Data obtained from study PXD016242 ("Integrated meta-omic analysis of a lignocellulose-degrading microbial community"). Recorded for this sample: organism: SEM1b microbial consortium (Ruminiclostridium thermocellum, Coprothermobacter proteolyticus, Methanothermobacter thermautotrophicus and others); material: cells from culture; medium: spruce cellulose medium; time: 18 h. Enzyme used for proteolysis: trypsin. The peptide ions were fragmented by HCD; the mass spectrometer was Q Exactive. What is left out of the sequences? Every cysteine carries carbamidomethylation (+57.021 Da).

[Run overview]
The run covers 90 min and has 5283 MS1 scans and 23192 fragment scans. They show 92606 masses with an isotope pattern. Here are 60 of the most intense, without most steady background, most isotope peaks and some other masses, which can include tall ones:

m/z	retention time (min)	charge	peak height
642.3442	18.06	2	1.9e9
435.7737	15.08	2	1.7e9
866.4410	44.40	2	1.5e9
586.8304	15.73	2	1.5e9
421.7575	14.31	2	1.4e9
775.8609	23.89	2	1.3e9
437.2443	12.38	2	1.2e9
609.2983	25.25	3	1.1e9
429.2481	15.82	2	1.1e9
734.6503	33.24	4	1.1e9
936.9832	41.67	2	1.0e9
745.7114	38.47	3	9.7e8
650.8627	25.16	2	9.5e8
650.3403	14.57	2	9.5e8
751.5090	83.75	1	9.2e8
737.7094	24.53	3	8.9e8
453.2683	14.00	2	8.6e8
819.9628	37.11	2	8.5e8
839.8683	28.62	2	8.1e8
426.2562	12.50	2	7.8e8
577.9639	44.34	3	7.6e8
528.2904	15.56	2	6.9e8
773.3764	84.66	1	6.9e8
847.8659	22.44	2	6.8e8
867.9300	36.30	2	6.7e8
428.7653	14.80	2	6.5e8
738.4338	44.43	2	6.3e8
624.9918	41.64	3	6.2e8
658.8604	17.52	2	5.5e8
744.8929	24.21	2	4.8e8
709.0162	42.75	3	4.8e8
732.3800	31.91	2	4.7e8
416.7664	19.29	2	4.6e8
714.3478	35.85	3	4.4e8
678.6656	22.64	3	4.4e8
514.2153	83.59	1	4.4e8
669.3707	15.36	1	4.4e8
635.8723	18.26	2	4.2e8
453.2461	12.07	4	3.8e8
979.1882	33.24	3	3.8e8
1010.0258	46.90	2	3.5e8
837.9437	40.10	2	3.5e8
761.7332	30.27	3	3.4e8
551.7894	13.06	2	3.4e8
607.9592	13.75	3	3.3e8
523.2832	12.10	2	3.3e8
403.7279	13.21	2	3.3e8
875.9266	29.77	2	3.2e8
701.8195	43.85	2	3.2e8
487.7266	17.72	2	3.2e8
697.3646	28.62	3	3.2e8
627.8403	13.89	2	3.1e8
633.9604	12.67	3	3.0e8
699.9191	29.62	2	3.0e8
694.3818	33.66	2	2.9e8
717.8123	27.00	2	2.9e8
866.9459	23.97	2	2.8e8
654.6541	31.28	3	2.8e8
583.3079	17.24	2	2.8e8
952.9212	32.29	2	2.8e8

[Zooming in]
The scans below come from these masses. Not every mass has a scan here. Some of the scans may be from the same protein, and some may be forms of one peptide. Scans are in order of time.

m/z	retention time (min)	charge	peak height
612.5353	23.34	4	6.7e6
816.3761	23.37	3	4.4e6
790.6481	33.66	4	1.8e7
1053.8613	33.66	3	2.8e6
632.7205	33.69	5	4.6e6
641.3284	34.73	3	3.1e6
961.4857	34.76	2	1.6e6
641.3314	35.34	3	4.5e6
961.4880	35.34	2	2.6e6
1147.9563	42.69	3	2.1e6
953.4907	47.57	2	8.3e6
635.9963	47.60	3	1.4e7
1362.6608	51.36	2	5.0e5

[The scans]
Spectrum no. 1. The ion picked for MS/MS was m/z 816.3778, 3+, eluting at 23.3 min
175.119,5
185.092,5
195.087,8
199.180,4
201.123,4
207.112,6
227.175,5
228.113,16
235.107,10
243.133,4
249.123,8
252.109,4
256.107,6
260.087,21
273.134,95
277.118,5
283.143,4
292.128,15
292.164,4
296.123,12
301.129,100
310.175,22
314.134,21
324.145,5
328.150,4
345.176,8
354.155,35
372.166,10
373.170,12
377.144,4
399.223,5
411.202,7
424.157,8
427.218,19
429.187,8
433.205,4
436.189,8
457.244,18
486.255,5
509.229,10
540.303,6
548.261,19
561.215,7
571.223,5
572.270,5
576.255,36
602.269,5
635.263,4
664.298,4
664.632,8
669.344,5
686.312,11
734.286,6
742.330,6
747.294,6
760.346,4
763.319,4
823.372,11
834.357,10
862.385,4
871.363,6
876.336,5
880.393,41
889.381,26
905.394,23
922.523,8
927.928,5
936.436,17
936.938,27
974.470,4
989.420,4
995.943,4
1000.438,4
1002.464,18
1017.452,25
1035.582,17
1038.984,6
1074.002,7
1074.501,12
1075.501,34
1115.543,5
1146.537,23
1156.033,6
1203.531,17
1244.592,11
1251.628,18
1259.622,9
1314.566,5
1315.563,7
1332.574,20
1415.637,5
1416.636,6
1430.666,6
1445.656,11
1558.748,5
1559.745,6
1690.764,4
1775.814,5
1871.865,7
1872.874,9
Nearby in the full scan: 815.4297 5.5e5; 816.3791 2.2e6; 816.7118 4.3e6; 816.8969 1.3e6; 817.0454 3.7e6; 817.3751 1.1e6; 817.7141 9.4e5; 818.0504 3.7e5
Proposed sequence: HYAGFPSELIEWHGHNDFYK (confidence 99%)
Source protein: Pyruvate carboxyltransferase (Cthe_3157, A3DK73, Acetivibrio thermocellus)
Assignments: 301.129 b2, 273.134 a2, 880.393 y7, 576.255 b5, 354.155 b3-H2O, 936.938 y15^2+ isotope, 889.381 b8, 1017.452 y8, 1146.537 y19-H2O^2+, 310.175 y2, 314.134 PSE internal, 1332.574 y10, 548.261 a5, 427.218 PSEL internal, 1002.464 b9, 457.244 y3, 936.436 y15^2+, 1203.531 y9, 292.128 YAG internal, 296.123 PSE-H2O internal, 1074.501 y18^2+ isotope, 1445.656 y11, 823.372 y6, 686.312 y5, 1244.592 b11, 235.107 YA internal, 372.166 b3, 509.229 y8^2+, 1872.874 y15 isotope, 424.157 GHND internal, 436.189 b8-H2O^2+, 429.187 b4, 195.087 HG internal, 1315.563 y10-H2O isotope, 1074.002 y18^2+, 1871.865 y15, 871.363 b8-H2O, 1430.666 b12, 742.330 b7-H2O, 540.303 PSELI internal, 1559.745 y12 isotope, 207.112 YA-CO internal, 185.092 PS internal, 1115.543 b10, 1314.566 y10-H2O, 572.270 y4, 324.145 WH internal, 927.928 y15-NH3^2+, 1558.748 y12, 669.344 PSELIE internal, 602.269 y9^2+, 227.175 LI internal, 377.144 NDF internal, 760.346 b7, 995.943 b17^2+, 292.164 y2-H2O, 243.133 EL internal, 862.385 y7-H2O, 199.180 LI-CO internal, 974.470 a9, 328.150 b6-H2O^2+, 252.109 HN internal

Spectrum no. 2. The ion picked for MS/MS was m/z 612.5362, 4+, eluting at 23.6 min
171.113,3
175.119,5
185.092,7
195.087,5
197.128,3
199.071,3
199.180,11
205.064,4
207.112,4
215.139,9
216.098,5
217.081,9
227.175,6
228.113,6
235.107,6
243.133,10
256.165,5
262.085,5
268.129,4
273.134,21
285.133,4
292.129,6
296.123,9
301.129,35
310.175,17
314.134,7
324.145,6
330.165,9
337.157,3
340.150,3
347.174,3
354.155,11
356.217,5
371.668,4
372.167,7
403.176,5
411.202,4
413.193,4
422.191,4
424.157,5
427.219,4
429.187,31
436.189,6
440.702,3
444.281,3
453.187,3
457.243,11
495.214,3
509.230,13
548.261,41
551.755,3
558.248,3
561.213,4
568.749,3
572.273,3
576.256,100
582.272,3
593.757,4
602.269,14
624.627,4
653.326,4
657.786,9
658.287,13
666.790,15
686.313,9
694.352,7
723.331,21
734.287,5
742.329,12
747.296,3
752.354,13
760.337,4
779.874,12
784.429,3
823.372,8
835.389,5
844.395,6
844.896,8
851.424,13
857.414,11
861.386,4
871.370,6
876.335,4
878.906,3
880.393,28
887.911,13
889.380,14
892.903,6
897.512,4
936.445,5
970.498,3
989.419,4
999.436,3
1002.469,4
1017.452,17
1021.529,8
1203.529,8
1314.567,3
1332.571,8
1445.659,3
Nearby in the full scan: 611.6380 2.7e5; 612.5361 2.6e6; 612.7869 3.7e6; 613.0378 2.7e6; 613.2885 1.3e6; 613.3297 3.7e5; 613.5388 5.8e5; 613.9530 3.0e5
Same neutral mass as scan 1, in a different charge state and at about the same time. The peaks in common include that scan's y7, y8, y8^2+, y9, y9^2+, y10, y11 and y15^2+.
Proposed sequence: HYAGFPSELIEWHGHNDFYK (confidence 99%)
Source protein: Pyruvate carboxyltransferase (Cthe_3157, A3DK73, Acetivibrio thermocellus)
Assignments: 576.256 b5, 548.261 a5, 301.129 b2, 429.187 b4, 880.393 y7, 273.134 a2, 723.331 y11^2+, 1017.452 y8, 310.175 y2, 666.790 y10^2+, 602.269 y9^2+, 889.380 b8, 887.911 y14^2+, 509.230 y8^2+, 658.287 y10-H2O^2+ isotope, 742.329 b7-H2O, 779.874 y12^2+, 457.243 y3, 199.180 LI-CO internal, 354.155 b3-H2O, 243.133 EL internal, 657.786 y10-H2O^2+, 215.139 EL-CO internal, 296.123 PSE-H2O internal, 330.165 SEL internal, 217.081 SE internal, 686.313 y5, 1203.529 y9, 1332.571 y10, 823.372 y6, 844.896 y13^2+ isotope, 314.134 PSE internal, 372.167 b3, 185.092 PS internal, 844.395 y13^2+, 324.145 WH internal, 871.370 b8-H2O, 227.175 LI internal, 235.107 YA internal, 436.189 b8-H2O^2+, 292.129 YAG internal, 936.445 y15^2+, 424.157 GHND internal, 356.217 ELI internal, 835.389 y13-H2O^2+, 195.087 HG internal, 427.219 PSEL internal, 1002.469 b9, 624.627 y15^3+, 371.668 b7-H2O^2+, 207.112 YA-CO internal, 760.337 b7, 861.386 a8, 593.757 y9-NH3^2+, 453.187 EWH internal, 878.906 y14-H2O^2+, 1314.567 y10-H2O, 337.157 b6^2+, 572.273 y4, 440.702 y7^2+, 558.248 b5-H2O, 999.436 y8-H2O, 199.071 SE-H2O internal, 1445.659 y11

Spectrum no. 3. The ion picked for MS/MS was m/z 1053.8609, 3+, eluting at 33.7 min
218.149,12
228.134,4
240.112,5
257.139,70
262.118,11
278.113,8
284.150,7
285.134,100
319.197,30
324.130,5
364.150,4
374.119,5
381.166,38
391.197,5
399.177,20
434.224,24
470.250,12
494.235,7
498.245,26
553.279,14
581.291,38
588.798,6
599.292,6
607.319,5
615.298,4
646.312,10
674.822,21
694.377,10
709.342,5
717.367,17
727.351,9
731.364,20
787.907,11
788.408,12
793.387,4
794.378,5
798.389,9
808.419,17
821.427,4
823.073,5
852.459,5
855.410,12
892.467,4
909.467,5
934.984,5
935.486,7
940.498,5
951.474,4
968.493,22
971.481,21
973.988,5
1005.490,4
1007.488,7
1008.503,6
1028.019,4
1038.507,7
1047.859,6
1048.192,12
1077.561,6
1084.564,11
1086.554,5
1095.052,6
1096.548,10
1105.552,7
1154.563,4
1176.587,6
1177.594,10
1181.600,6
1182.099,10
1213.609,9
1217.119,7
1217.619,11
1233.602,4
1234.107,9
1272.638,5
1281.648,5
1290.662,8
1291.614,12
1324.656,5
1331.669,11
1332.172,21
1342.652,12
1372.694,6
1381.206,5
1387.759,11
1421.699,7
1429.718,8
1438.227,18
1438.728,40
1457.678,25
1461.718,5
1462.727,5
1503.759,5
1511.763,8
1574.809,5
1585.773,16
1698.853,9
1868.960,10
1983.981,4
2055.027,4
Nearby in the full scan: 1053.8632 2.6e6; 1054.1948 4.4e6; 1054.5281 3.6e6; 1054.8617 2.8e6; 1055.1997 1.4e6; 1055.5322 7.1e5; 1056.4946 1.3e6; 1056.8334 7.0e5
Proposed sequence: HFNVTQAGIHADGLLKDEEIYNIFDTAK (confidence 99%)
Source protein: Pyruvate carboxyltransferase (Cthe_3157, A3DK73, Acetivibrio thermocellus)
Assignments: 285.134 b2, 257.139 a2, 1438.728 y26^2+ isotope, 381.166 b3-H2O, 581.291 y5, 319.197 y3, 498.245 b4, 1457.678 y12, 434.224 y4, 968.493 b9, 971.481 y8, 674.822 b13^2+, 1332.172 y24^2+ isotope, 399.177 b3, 731.364 b14^2+, 1438.227 y26^2+, 808.419 y7, 1585.773 y13, 553.279 b10^2+, 1342.652 y11, 1048.192 precursor-NH3^3+, 470.250 a4, 788.408 b15^2+ isotope, 1291.614 b12, 218.149 y2, 855.410 b8, 787.907 b15^2+, 262.118 FN internal, 1331.669 y24^2+, 1084.564 y9, 1217.619 y22^2+ isotope, 694.377 y6, 1096.548 y19^2+, 1868.960 y16, 646.312 b12^2+, 1182.099 y21^2+ isotope, 798.389 b7, 727.351 b6, 1234.107 b22^2+ isotope, 1213.609 y10, 1698.853 y14, 1511.763 y27^2+, 1429.718 y26-NH3^2+, 278.113 YN internal, 1105.552 b10, 935.486 y16^2+ isotope, 1038.507 b19^2+, 1217.119 y22^2+, 588.798 b11^2+, 1176.587 b11, 1095.052 b20^2+, 599.292 b5, 1372.694 y25-NH3^2+, 1181.600 y21^2+, 1077.561 a10, 1047.859 precursor-H2O^3+, 391.197 IYN internal, 1381.206 y25^2+, 1462.727 b14 isotope, 324.130 HAD internal, 1461.718 b14, 934.984 y16^2+, 709.342 b6-H2O, 909.467 b17^2+, 940.498 a9, 374.119 DEE internal, 1272.638 y23-NH3^2+, 973.988 b18^2+, 1574.809 b15, 793.387 y13^2+, 2055.027 y18, 1233.602 b22^2+, 228.134 NI internal, 1983.981 y17, 951.474 b9-NH3, 1028.019 y18^2+, 364.150 FDT internal

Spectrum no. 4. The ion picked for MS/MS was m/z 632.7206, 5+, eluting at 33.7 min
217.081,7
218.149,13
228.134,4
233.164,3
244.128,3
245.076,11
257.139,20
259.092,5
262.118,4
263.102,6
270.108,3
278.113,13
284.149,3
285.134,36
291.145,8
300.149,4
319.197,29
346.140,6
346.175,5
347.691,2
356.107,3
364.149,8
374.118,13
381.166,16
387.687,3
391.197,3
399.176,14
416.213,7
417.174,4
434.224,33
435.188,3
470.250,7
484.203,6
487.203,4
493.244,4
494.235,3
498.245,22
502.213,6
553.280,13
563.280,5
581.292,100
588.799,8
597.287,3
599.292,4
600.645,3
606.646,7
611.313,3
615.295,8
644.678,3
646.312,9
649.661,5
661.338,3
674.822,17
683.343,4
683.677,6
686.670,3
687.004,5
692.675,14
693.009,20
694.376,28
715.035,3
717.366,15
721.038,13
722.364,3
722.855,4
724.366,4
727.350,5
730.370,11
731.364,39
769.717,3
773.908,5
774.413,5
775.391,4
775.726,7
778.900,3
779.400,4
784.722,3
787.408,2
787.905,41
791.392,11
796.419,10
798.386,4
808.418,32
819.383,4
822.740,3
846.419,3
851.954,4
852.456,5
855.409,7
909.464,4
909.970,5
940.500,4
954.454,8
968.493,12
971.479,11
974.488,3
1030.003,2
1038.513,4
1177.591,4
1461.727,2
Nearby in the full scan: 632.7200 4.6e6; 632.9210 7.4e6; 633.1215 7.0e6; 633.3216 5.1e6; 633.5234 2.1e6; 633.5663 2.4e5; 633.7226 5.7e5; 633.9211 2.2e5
Same neutral mass as scan 3, at another charge and at about the same time. Recurring here: scan 3's b19^2+, y2, y3, y4, y5, y6, y7 and y8.
Proposed sequence: HFNVTQAGIHADGLLKDEEIYNIFDTAK (confidence 99%)
Source protein: Pyruvate carboxyltransferase (Cthe_3157, A3DK73, Acetivibrio thermocellus)
Assignments: 581.292 y5, 787.905 b15^2+, 731.364 b14^2+, 285.134 b2, 434.224 y4, 808.418 y7, 319.197 y3, 694.376 y6, 498.245 b4, 257.139 a2, 693.009 b19^3+ isotope, 674.822 b13^2+, 381.166 b3-H2O, 399.176 b3, 692.675 b19^3+, 218.149 y2, 553.280 b10^2+, 374.118 DEE internal, 278.113 YN internal, 968.493 b9, 791.392 y7-NH3, 245.076 DE internal, 730.370 b20^3+, 971.479 y8, 646.312 b12^2+, 364.149 FDT internal, 588.799 b11^2+, 954.454 y8-NH3, 606.646 b17^3+, 855.409 b8, 217.081 DT internal, 470.250 a4, 416.213 y4-H2O, 346.140 FDT-H2O internal, 263.102 FD internal, 502.213 KDEE internal, 563.280 y5-H2O, 909.970 b17^2+ isotope, 852.456 b16^2+ isotope, 259.092 EE internal, 649.661 b18^3+, 727.350 b6, 1038.513 b19^2+, 798.386 b7, 599.292 b5, 909.464 b17^2+, 779.400 b15-NH3^2+, 851.954 b16^2+, 228.134 NI internal, 487.203 DEEI internal, 300.149 b5^2+, 262.118 FN internal, 940.500 a9, 722.855 b14-NH3^2+, 722.364 b14-H2O^2+, 822.740 b22^3+, 244.128 KD internal, 778.900 b15-H2O^2+, 356.107 DEE-H2O internal, 784.722 b21^3+, 391.197 IYN internal, 435.188 FDTA internal, 1461.727 b14, 1030.003 b19-NH3^2+, 347.691 y6^2+

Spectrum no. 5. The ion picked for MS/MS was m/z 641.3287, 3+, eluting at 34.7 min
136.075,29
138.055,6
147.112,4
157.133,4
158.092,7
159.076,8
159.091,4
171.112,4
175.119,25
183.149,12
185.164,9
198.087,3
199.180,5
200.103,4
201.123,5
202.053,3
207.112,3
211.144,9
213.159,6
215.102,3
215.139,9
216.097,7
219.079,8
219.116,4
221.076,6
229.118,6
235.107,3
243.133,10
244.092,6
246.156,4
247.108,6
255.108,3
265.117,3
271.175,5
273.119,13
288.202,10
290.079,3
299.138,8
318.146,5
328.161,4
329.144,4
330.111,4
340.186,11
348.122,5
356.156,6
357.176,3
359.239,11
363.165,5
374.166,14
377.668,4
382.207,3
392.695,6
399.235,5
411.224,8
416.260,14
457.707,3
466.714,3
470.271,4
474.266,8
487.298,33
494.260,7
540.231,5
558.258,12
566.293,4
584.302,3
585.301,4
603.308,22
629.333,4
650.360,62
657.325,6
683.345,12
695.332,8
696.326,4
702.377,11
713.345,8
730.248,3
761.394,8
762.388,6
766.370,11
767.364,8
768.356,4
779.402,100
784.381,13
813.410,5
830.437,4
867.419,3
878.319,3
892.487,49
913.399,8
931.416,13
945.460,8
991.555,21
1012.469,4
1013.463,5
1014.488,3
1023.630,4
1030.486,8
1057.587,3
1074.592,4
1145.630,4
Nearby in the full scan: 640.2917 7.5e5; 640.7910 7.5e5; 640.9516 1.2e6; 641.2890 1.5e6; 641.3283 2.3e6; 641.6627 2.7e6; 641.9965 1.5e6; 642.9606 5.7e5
Proposed sequence: TGNTPLEAM(+15.99)VIEYAQLR (confidence 99%)
Source protein: Pyruvate carboxyltransferase (Cthe_3157, A3DK73, Acetivibrio thermocellus)
Assignments: 779.402 y6, 650.360 y5, 892.487 y7, 487.298 y4, 136.075 immonium Y, 175.119 y1, 991.555 y8, 374.166 b4, 416.260 y3, 273.119 b3, 931.416 b9, 784.381 b8, 183.149 PL-CO internal, 558.258 PLEAM(+15.99) internal, 766.370 b8-H2O, 340.186 PLE internal, 243.133 LE internal, 288.202 y2, 211.144 PL internal, 215.139 LE-CO internal, 185.164 VI-CO internal, 1030.486 b10, 695.332 b7-H2O, 713.345 b7, 913.399 b9-H2O, 761.394 y6-H2O, 159.076 b2, 219.079 AM(+15.99) internal, 411.224 PLEA internal, 216.097 NT internal, 158.092 y1-NH3, 213.159 VI internal, 657.325 PLEAM(+15.99)V internal, 247.108 M(+15.99)V internal, 356.156 b4-H2O, 318.146 AM(+15.99)V internal, 399.235 y3-NH3, 271.175 y2-NH3, 348.122 EAM(+15.99) internal, 1013.463 b10-NH3, 363.165 YAQ internal, 1074.592 y9-CH4SO, 200.103 AQ internal, 219.116 M(+15.99)V-CO internal, 330.111 EAM(+15.99)-H2O internal, 470.271 y4-NH3, 1012.469 b10-H2O, 566.293 b6-H2O, 1145.630 y10-CH4SO, 584.302 b6, 235.107 YA internal, 207.112 YA-CO internal, 255.108 b3-H2O, 867.419 b9-CH4SO, 198.087 NT-H2O internal

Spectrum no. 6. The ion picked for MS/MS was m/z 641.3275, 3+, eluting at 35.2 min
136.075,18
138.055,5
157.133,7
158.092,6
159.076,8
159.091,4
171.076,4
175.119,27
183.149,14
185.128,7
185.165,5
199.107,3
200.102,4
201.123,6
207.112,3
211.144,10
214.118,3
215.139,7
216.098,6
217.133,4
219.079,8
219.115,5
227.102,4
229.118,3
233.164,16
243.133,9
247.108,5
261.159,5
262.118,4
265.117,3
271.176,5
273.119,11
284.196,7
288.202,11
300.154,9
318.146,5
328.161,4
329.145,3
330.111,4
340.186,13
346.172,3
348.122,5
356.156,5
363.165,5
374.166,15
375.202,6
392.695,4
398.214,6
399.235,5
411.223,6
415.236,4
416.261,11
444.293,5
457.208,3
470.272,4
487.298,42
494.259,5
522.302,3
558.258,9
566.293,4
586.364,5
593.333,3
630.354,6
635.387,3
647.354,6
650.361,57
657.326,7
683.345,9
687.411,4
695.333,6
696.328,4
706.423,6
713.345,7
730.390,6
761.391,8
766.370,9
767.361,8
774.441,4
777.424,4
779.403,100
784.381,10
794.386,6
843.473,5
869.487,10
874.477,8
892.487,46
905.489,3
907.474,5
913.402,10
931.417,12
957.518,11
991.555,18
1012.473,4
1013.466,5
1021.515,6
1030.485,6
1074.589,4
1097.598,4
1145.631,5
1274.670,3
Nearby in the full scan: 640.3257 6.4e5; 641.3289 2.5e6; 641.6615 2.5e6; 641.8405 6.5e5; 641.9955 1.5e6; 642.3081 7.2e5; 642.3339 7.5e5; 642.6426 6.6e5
Same precursor as scan 5. Shared peaks include scan 5's y1, y2, y3, y4, y5, y6, y7 and y8.
Proposed sequence: TGNTPLEAM(+15.99)VIEYAQLR (confidence 99%)
Source protein: Pyruvate carboxyltransferase (Cthe_3157, A3DK73, Acetivibrio thermocellus)
Assignments: 779.403 y6, 650.361 y5, 892.487 y7, 487.298 y4, 175.119 y1, 136.075 immonium Y, 991.555 y8, 374.166 b4, 183.149 PL-CO internal, 340.186 PLE internal, 931.417 b9, 416.261 y3, 288.202 y2, 273.119 b3, 211.144 PL internal, 784.381 b8, 913.402 b9-H2O, 243.133 LE internal, 558.258 PLEAM(+15.99) internal, 766.370 b8-H2O, 159.076 b2, 219.079 AM(+15.99) internal, 767.361 b8-NH3, 761.391 y6-H2O, 874.477 y7-H2O, 657.326 PLEAM(+15.99)V internal, 713.345 b7, 215.139 LE-CO internal, 1030.485 b10, 411.223 PLEA internal, 695.333 b7-H2O, 216.098 NT internal, 158.092 y1-NH3, 356.156 b4-H2O, 1013.466 b10-NH3, 1145.631 y10-CH4SO, 271.176 y2-NH3, 348.122 EAM(+15.99) internal, 318.146 AM(+15.99)V internal, 363.165 YAQ internal, 399.235 y3-NH3, 1012.473 b10-H2O, 566.293 b6-H2O, 470.272 y4-NH3, 200.102 AQ internal, 1074.589 y9-CH4SO, 330.111 EAM(+15.99)-H2O internal, 199.107 TP internal, 346.172 a4, 1274.670 y11-CH4SO

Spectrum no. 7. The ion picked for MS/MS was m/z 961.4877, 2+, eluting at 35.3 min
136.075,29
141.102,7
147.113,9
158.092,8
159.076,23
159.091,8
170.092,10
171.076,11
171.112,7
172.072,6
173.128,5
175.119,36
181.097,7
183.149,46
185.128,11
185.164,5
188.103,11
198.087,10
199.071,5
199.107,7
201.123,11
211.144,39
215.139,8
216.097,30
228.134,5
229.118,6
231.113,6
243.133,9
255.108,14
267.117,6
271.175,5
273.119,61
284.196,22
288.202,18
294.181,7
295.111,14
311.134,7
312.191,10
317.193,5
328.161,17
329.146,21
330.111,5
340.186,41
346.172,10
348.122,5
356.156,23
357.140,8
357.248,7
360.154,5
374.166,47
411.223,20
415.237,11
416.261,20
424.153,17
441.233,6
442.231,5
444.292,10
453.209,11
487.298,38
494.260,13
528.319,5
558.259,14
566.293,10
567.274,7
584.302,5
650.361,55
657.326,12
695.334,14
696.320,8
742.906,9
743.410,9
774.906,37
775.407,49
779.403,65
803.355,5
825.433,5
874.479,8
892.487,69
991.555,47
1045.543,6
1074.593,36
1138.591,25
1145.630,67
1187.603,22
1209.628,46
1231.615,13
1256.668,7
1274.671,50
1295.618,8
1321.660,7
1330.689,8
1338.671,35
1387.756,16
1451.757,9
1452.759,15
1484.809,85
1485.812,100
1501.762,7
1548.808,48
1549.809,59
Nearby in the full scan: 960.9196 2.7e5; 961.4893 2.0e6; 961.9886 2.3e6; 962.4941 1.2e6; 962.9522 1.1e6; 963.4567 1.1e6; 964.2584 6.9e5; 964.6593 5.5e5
The same neutral mass as scan 6, in a different charge state and at about the same time. Shared peaks include that scan's y1, y2, y3, y4, y5, y6, y7 and y8.
Proposed sequence: TGNTPLEAM(+15.99)VIEYAQLR (confidence 99%)
Source protein: Pyruvate carboxyltransferase (Cthe_3157, A3DK73, Acetivibrio thermocellus)
Assignments: 1485.812 y13-CH4SO isotope, 1484.809 y13-CH4SO, 892.487 y7, 1145.630 y10-CH4SO, 779.403 y6, 273.119 b3, 1549.809 y13 isotope, 650.361 y5, 1274.671 y11-CH4SO, 775.407 y13^2+ isotope, 1548.808 y13, 374.166 b4, 991.555 y8, 1209.628 y10, 183.149 PL-CO internal, 340.186 PLE internal, 211.144 PL internal, 487.298 y4, 774.906 y13^2+, 175.119 y1, 1074.593 y9-CH4SO, 1338.671 y11, 216.097 NT internal, 136.075 immonium Y, 1138.591 y9, 356.156 b4-H2O, 159.076 b2, 411.223 PLEA internal, 416.261 y3, 288.202 y2, 1387.756 y12-CH4SO, 1452.759 y12 isotope, 695.334 b7-H2O, 255.108 b3-H2O, 558.259 PLEAM(+15.99) internal, 657.326 PLEAM(+15.99)V internal, 188.103 NT-CO internal, 453.209 b5-H2O, 312.191 TPL internal, 198.087 NT-H2O internal, 346.172 a4, 566.293 b6-H2O, 1451.757 y12, 743.410 y13-CH4SO^2+ isotope, 742.906 y13-CH4SO^2+, 243.133 LE internal, 696.320 b7-NH3, 874.479 y7-H2O, 158.092 y1-NH3, 357.140 b4-NH3, 215.139 LE-CO internal, 294.181 TPL-H2O internal, 181.097 TP-H2O internal, 199.107 TP internal, 171.112 TP-CO internal, 567.274 b6-NH3, 441.233 TPLE internal, 172.072 GN internal, 330.111 EAM(+15.99)-H2O internal, 825.433 y14^2+, 271.175 y2-NH3, 584.302 b6, 348.122 EAM(+15.99) internal

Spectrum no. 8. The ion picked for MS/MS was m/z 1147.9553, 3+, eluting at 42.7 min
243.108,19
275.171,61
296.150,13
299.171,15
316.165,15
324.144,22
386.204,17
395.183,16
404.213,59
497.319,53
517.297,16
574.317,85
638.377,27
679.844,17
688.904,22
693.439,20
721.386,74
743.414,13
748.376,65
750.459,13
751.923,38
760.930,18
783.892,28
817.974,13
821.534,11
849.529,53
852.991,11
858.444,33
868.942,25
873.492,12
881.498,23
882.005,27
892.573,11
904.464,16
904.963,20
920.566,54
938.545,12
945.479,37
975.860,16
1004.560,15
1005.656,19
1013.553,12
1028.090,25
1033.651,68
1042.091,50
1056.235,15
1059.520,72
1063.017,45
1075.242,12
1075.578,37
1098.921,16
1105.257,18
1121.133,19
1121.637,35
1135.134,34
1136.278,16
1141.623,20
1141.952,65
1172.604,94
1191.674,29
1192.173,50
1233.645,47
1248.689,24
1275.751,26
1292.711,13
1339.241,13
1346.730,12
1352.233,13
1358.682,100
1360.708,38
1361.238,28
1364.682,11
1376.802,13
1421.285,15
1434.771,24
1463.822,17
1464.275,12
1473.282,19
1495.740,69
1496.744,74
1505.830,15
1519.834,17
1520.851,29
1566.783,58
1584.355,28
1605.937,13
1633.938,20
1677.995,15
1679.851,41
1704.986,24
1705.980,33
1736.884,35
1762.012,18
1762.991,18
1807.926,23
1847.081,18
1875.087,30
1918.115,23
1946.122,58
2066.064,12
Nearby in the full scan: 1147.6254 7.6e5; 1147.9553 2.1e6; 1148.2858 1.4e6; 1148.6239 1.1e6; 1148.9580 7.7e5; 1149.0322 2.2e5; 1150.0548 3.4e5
Proposed sequence: LLNRPVGVAINQTSGLAGIAHWINSHFGLEGAK via the M+1 peak (confidence 99%)
Source protein: Pyruvate carboxyltransferase (Cthe_3157, A3DK73, Acetivibrio thermocellus)
Assignments: 1358.682 y12, 1172.604 y11, 574.317 y6, 721.386 y7, 1496.744 y13 isotope, 1059.520 y10, 1495.740 y13, 1033.651 b10, 748.376 y13^2+, 1141.952 precursor-NH3^3+, 275.171 y3, 404.213 y4, 1946.122 b20, 1566.783 y14, 920.566 b9, 849.529 b8, 497.319 b4, 1042.091 b21^2+, 1192.173 b23^2+ isotope, 1679.851 y15, 751.923 b15-H2O^2+, 945.479 y9, 1736.884 y16, 1135.134 b22^2+, 858.444 y8, 1705.980 b17 isotope, 1875.087 b19, 1191.674 b23^2+, 1520.851 b15, 783.892 y14^2+, 638.377 b12^2+, 882.005 b18^2+ isotope, 1275.751 b12, 868.942 y16^2+, 1248.689 b24^2+, 1704.986 b17, 1918.115 a20, 1807.926 y17, 881.498 b18^2+, 324.144 HW internal, 688.904 b13^2+, 904.963 y17^2+ isotope, 693.439 b6, 1141.623 precursor-H2O^3+, 1633.938 b16, 243.108 NQ internal, 1005.656 a10, 1847.081 a19, 760.930 b15^2+, 679.844 y12^2+, 1463.822 b14, 386.204 y4-H2O, 904.464 y17^2+, 517.297 y5, 395.183 AHW internal, 299.171 AIN internal, 296.150 HW-CO internal, 1376.802 b13, 1352.233 b26-NH3^2+, 750.459 b7, 1605.937 a16, 821.534 a8, 852.991 b17^2+, 892.573 a9

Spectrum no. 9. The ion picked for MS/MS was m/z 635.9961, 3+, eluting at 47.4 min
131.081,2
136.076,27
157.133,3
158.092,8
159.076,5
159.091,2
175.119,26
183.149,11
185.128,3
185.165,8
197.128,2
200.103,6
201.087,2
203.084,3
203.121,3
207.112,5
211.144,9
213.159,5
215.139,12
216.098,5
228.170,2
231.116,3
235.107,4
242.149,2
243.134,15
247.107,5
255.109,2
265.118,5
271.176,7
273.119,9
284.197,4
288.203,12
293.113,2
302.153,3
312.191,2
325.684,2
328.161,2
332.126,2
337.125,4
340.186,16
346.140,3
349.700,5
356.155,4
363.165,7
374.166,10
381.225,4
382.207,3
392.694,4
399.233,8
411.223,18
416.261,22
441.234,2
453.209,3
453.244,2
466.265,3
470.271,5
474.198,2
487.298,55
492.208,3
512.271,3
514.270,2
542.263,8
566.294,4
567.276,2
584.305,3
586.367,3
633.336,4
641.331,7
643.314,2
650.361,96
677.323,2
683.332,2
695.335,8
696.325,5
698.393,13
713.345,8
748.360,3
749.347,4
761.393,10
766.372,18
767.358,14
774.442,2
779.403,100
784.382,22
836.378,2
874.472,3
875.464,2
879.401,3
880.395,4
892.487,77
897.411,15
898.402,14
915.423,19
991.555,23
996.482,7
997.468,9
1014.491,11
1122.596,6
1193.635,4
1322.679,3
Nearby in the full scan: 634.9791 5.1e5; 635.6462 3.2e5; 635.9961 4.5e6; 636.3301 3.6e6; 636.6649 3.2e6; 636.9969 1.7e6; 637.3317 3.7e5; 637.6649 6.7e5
Compared with scan 6, the neutral mass is about 15.99 Da lighter. Recurring here: scan 6's y1, y2, y3, y4, y5, y6, y7 and y8. Moved by the same mass: that scan's b9 to 915.423, b10 to 1014.491.
Proposed sequence: TGNTPLEAMVIEYAQLR (confidence 99%)
Source protein: Pyruvate carboxyltransferase (Cthe_3157, A3DK73, Acetivibrio thermocellus)
Assignments: 779.403 y6, 650.361 y5, 892.487 y7, 487.298 y4, 136.076 immonium Y, 175.119 y1, 991.555 y8, 416.261 y3, 784.382 b8, 915.423 b9, 766.372 b8-H2O, 411.223 PLEA internal, 340.186 PLE internal, 243.134 LE internal, 897.411 b9-H2O, 767.358 b8-NH3, 898.402 b9-NH3, 288.203 y2, 215.139 LE-CO internal, 183.149 PL-CO internal, 1014.491 b10, 761.393 y6-H2O, 374.166 b4, 997.468 b10-NH3, 273.119 b3, 211.144 PL internal, 185.165 VI-CO internal, 542.263 PLEAM internal, 695.335 b7-H2O, 713.345 b7, 399.233 y3-NH3, 158.092 y1-NH3, 641.331 PLEAMV internal, 996.482 b10-H2O, 271.176 y2-NH3, 363.165 YAQ internal, 1122.596 y9, 200.103 AQ internal, 213.159 VI internal, 216.098 NT internal, 265.118 EY-CO internal, 207.112 YA-CO internal, 696.325 b7-NH3, 470.271 y4-NH3, 159.076 b2, 1193.635 y10, 633.336 y5-NH3, 356.155 b4-H2O, 566.294 b6-H2O, 235.107 YA internal, 203.121 MV-CO internal, 584.305 b6, 1322.679 y11, 203.084 AM internal, 492.208 EYAQ internal, 231.116 MV internal, 453.209 b5-H2O, 302.153 AMV internal, 201.087 EA internal, 293.113 EY internal, 441.234 TPLE internal, 875.464 y7-NH3, 242.149 QL internal, 325.684 y5^2+, 567.276 b6-NH3, 312.191 TPL internal, 255.109 b3-H2O, 332.126 EAM internal, 131.081 a2

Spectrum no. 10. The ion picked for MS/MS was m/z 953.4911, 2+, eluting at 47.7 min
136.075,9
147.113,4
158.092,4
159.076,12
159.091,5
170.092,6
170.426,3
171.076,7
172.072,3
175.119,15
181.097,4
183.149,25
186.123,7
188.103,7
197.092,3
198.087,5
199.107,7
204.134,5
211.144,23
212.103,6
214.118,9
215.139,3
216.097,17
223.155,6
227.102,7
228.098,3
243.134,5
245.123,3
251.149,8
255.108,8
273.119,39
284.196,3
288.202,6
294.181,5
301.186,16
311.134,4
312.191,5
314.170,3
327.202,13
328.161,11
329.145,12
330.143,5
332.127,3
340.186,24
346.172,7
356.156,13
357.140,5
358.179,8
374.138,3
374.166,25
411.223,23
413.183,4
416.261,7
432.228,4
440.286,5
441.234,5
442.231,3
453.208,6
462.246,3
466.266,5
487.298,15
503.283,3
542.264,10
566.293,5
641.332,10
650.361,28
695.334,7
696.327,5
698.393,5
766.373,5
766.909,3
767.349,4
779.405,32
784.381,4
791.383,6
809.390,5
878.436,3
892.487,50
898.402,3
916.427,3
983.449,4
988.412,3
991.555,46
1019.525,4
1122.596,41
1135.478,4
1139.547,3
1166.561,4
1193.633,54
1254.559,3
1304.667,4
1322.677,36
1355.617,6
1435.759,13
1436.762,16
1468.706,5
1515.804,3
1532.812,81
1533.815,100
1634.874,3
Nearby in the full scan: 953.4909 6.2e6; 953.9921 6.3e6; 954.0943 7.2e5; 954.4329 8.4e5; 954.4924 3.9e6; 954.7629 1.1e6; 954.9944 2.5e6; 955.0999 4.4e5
Same neutral mass as scan 9, in a different charge state and at about the same time. Recurring here: scan 9's y4, y5, y6, y7, y8, y9, y10 and y11.
Proposed sequence: TGNTPLEAMVIEYAQLR (confidence 99%)
Source protein: Pyruvate carboxyltransferase (Cthe_3157, A3DK73, Acetivibrio thermocellus)
Assignments: 1533.815 y13 isotope, 1532.812 y13, 1193.633 y10, 892.487 y7, 991.555 y8, 1122.596 y9, 273.119 b3, 1322.677 y11, 779.405 y6, 650.361 y5, 374.166 b4, 183.149 PL-CO internal, 340.186 PLE internal, 211.144 PL internal, 411.223 PLEA internal, 216.097 NT internal, 1436.762 y12 isotope, 175.119 y1, 487.298 y4, 356.156 b4-H2O, 1435.759 y12, 159.076 b2, 542.264 PLEAM internal, 641.332 PLEAMV internal, 136.075 immonium Y, 255.108 b3-H2O, 346.172 a4, 416.261 y3, 695.334 b7-H2O, 199.107 TP internal, 188.103 NT-CO internal, 288.202 y2, 453.208 b5-H2O, 566.293 b6-H2O, 243.134 LE internal, 294.181 TPL-H2O internal, 357.140 b4-NH3, 766.373 b8-H2O, 312.191 TPL internal, 441.234 TPLE internal, 198.087 NT-H2O internal, 767.349 b8-NH3, 1304.667 y11-H2O, 784.381 b8, 158.092 y1-NH3, 181.097 TP-H2O internal, 898.402 b9-NH3, 766.909 y13^2+, 314.170 LEA internal, 172.072 GN internal, 332.127 EAM internal, 215.139 LE-CO internal, 245.123 a3

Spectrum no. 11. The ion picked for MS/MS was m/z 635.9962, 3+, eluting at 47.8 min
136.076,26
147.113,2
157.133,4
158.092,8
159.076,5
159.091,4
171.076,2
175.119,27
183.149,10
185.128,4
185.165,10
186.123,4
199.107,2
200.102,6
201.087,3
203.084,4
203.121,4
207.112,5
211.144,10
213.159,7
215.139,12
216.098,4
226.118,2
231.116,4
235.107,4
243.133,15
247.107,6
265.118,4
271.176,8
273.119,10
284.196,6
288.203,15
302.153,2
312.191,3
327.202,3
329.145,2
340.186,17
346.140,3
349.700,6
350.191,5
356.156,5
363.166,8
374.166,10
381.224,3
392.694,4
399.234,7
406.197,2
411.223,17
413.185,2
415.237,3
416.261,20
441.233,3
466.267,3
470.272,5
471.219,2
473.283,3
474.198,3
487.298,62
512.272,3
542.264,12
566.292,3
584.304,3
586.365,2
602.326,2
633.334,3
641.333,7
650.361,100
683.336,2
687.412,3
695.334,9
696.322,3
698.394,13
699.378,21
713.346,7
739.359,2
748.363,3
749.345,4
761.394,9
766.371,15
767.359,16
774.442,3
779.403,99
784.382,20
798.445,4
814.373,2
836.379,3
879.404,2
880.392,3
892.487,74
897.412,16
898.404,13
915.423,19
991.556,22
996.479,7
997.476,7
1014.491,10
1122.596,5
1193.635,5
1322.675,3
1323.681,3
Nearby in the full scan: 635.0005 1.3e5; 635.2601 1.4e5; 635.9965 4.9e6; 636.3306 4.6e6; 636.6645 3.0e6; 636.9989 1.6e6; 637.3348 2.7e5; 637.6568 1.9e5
Same precursor as scan 9 and at about the same time. The peaks in common include that scan's y4, y5, y6, y7, y8, y9, y10 and y11.
Proposed sequence: TGNTPLEAMVIEYAQLR (confidence 99%)
Source protein: Pyruvate carboxyltransferase (Cthe_3157, A3DK73, Acetivibrio thermocellus)
Assignments: 650.361 y5, 779.403 y6, 892.487 y7, 487.298 y4, 175.119 y1, 136.076 immonium Y, 991.556 y8, 784.382 b8, 416.261 y3, 915.423 b9, 340.186 PLE internal, 411.223 PLEA internal, 767.359 b8-NH3, 897.412 b9-H2O, 243.133 LE internal, 766.371 b8-H2O, 288.203 y2, 898.404 b9-NH3, 215.139 LE-CO internal, 542.264 PLEAM internal, 1014.491 b10, 185.165 VI-CO internal, 374.166 b4, 183.149 PL-CO internal, 273.119 b3, 211.144 PL internal, 695.334 b7-H2O, 761.394 y6-H2O, 271.176 y2-NH3, 158.092 y1-NH3, 363.166 YAQ internal, 997.476 b10-H2O isotope, 996.479 b10-H2O, 399.234 y3-NH3, 213.159 VI internal, 713.346 b7, 641.333 PLEAMV internal, 200.102 AQ internal, 1122.596 y9, 1193.635 y10, 470.272 y4-NH3, 207.112 YA-CO internal, 159.076 b2, 356.156 b4-H2O, 203.084 AM internal, 231.116 MV internal, 203.121 MV-CO internal, 216.098 NT internal, 235.107 YA internal, 1323.681 y11 isotope, 415.237 AMVI internal, 441.233 TPLE internal, 1322.675 y11, 584.304 b6, 312.191 TPL internal, 633.334 y5-NH3, 201.087 EA internal, 566.292 b6-H2O, 696.322 b7-NH3, 406.197 IEY internal, 199.107 TP internal, 471.219 b5, 302.153 AMV internal

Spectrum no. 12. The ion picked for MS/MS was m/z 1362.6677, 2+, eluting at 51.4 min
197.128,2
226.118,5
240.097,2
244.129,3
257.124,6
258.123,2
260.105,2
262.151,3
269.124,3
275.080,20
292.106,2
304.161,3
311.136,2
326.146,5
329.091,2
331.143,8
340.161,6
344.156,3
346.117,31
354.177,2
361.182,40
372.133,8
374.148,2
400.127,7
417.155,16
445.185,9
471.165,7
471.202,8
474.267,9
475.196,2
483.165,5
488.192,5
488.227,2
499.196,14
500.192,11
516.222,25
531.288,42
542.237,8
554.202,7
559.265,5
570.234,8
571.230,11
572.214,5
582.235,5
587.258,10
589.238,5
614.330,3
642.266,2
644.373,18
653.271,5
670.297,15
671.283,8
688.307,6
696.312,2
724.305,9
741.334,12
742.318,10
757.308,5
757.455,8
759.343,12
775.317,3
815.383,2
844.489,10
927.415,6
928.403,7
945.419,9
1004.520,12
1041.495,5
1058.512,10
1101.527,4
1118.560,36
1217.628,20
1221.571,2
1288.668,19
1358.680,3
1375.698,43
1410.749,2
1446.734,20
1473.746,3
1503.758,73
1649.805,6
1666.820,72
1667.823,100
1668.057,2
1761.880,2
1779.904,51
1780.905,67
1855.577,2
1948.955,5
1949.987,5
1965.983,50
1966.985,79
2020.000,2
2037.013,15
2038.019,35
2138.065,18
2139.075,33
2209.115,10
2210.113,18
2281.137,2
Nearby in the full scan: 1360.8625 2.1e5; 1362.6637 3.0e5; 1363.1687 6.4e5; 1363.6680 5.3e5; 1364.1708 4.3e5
Proposed sequence: AVCNAATAWLYGASAVNCSLLGIGER (confidence 99%)
Source protein: Pyruvate carboxyltransferase (Cthe_3157, A3DK73, Acetivibrio thermocellus)
Assignments: 1667.823 y16 isotope, 1966.985 y18 isotope, 1503.758 y15, 1666.820 y16, 1780.905 y17 isotope, 1779.904 y17, 1965.983 y18, 1375.698 y13, 531.288 y5, 361.182 y3, 1118.560 y10, 2038.019 y19 isotope, 2139.075 y20 isotope, 346.117 CNA internal, 516.222 b5, 1446.734 y14, 1217.628 y11, 275.080 CN internal, 1288.668 y12, 2138.065 y20, 644.373 y6, 2210.113 y21 isotope, 417.155 CNAA internal, 2037.013 y19, 670.297 b7-H2O, 499.196 b5-NH3, 741.334 b8-H2O, 1004.520 y9, 759.343 b8, 587.258 b6, 2209.115 y21, 742.318 b8-NH3, 1058.512 b10, 844.489 y8, 945.419 b9, 474.267 y4, 445.185 b4, 671.283 b7-NH3, 331.143 b3, 757.455 y7, 570.234 b6-NH3, 928.403 b9-NH3, 688.307 b7, 1649.805 y16-NH3, 257.124 NAA internal, 927.415 b9-H2O, 226.118 AAT-H2O internal, 1948.955 y18-NH3, 559.265 a6, 1101.527 y10-NH3, 344.156 y3-NH3, 244.129 AAT internal, 304.161 y2, 1358.680 y13-NH3, 1761.880 y17-H2O, 475.196 NCSL internal, 260.105 VC internal, 488.227 a5, 1221.571 b11, 2020.000 y19-NH3, 258.123 AW internal, 374.148 VCN internal

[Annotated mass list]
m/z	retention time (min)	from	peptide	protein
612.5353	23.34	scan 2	HYAGFPSELIEWHGHNDFYK	Pyruvate carboxyltransferase (A3DK73)
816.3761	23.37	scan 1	HYAGFPSELIEWHGHNDFYK	Pyruvate carboxyltransferase (A3DK73)
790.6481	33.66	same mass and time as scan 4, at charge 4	HFNVTQAGIHADGLLKDEEIYNIFDTAK	Pyruvate carboxyltransferase (A3DK73)
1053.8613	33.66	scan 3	HFNVTQAGIHADGLLKDEEIYNIFDTAK	Pyruvate carboxyltransferase (A3DK73)
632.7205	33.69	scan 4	HFNVTQAGIHADGLLKDEEIYNIFDTAK	Pyruvate carboxyltransferase (A3DK73)
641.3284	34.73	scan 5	TGNTPLEAM(+15.99)VIEYAQLR	Pyruvate carboxyltransferase (A3DK73)
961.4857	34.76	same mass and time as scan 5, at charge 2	TGNTPLEAM(+15.99)VIEYAQLR	Pyruvate carboxyltransferase (A3DK73)
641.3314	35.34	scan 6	TGNTPLEAM(+15.99)VIEYAQLR	Pyruvate carboxyltransferase (A3DK73)
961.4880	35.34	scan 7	TGNTPLEAM(+15.99)VIEYAQLR	Pyruvate carboxyltransferase (A3DK73)
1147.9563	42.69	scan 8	LLNRPVGVAINQTSGLAGIAHWINSHFGLEGAK via the M+1 peak	Pyruvate carboxyltransferase (A3DK73)
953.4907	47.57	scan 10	TGNTPLEAMVIEYAQLR	Pyruvate carboxyltransferase (A3DK73)
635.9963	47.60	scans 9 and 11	TGNTPLEAMVIEYAQLR	Pyruvate carboxyltransferase (A3DK73)
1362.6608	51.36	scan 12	AVCNAATAWLYGASAVNCSLLGIGER	Pyruvate carboxyltransferase (A3DK73)

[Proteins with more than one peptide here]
- Scans 1, 2, 3, 4, 5, 6, 7, 8, 9, 10, 11 and 12: 5 peptides of Pyruvate carboxyltransferase (Cthe_3157, A3DK73, Acetivibrio thermocellus). These scans cover residues 252-314 and 350-410 of its 459 residues.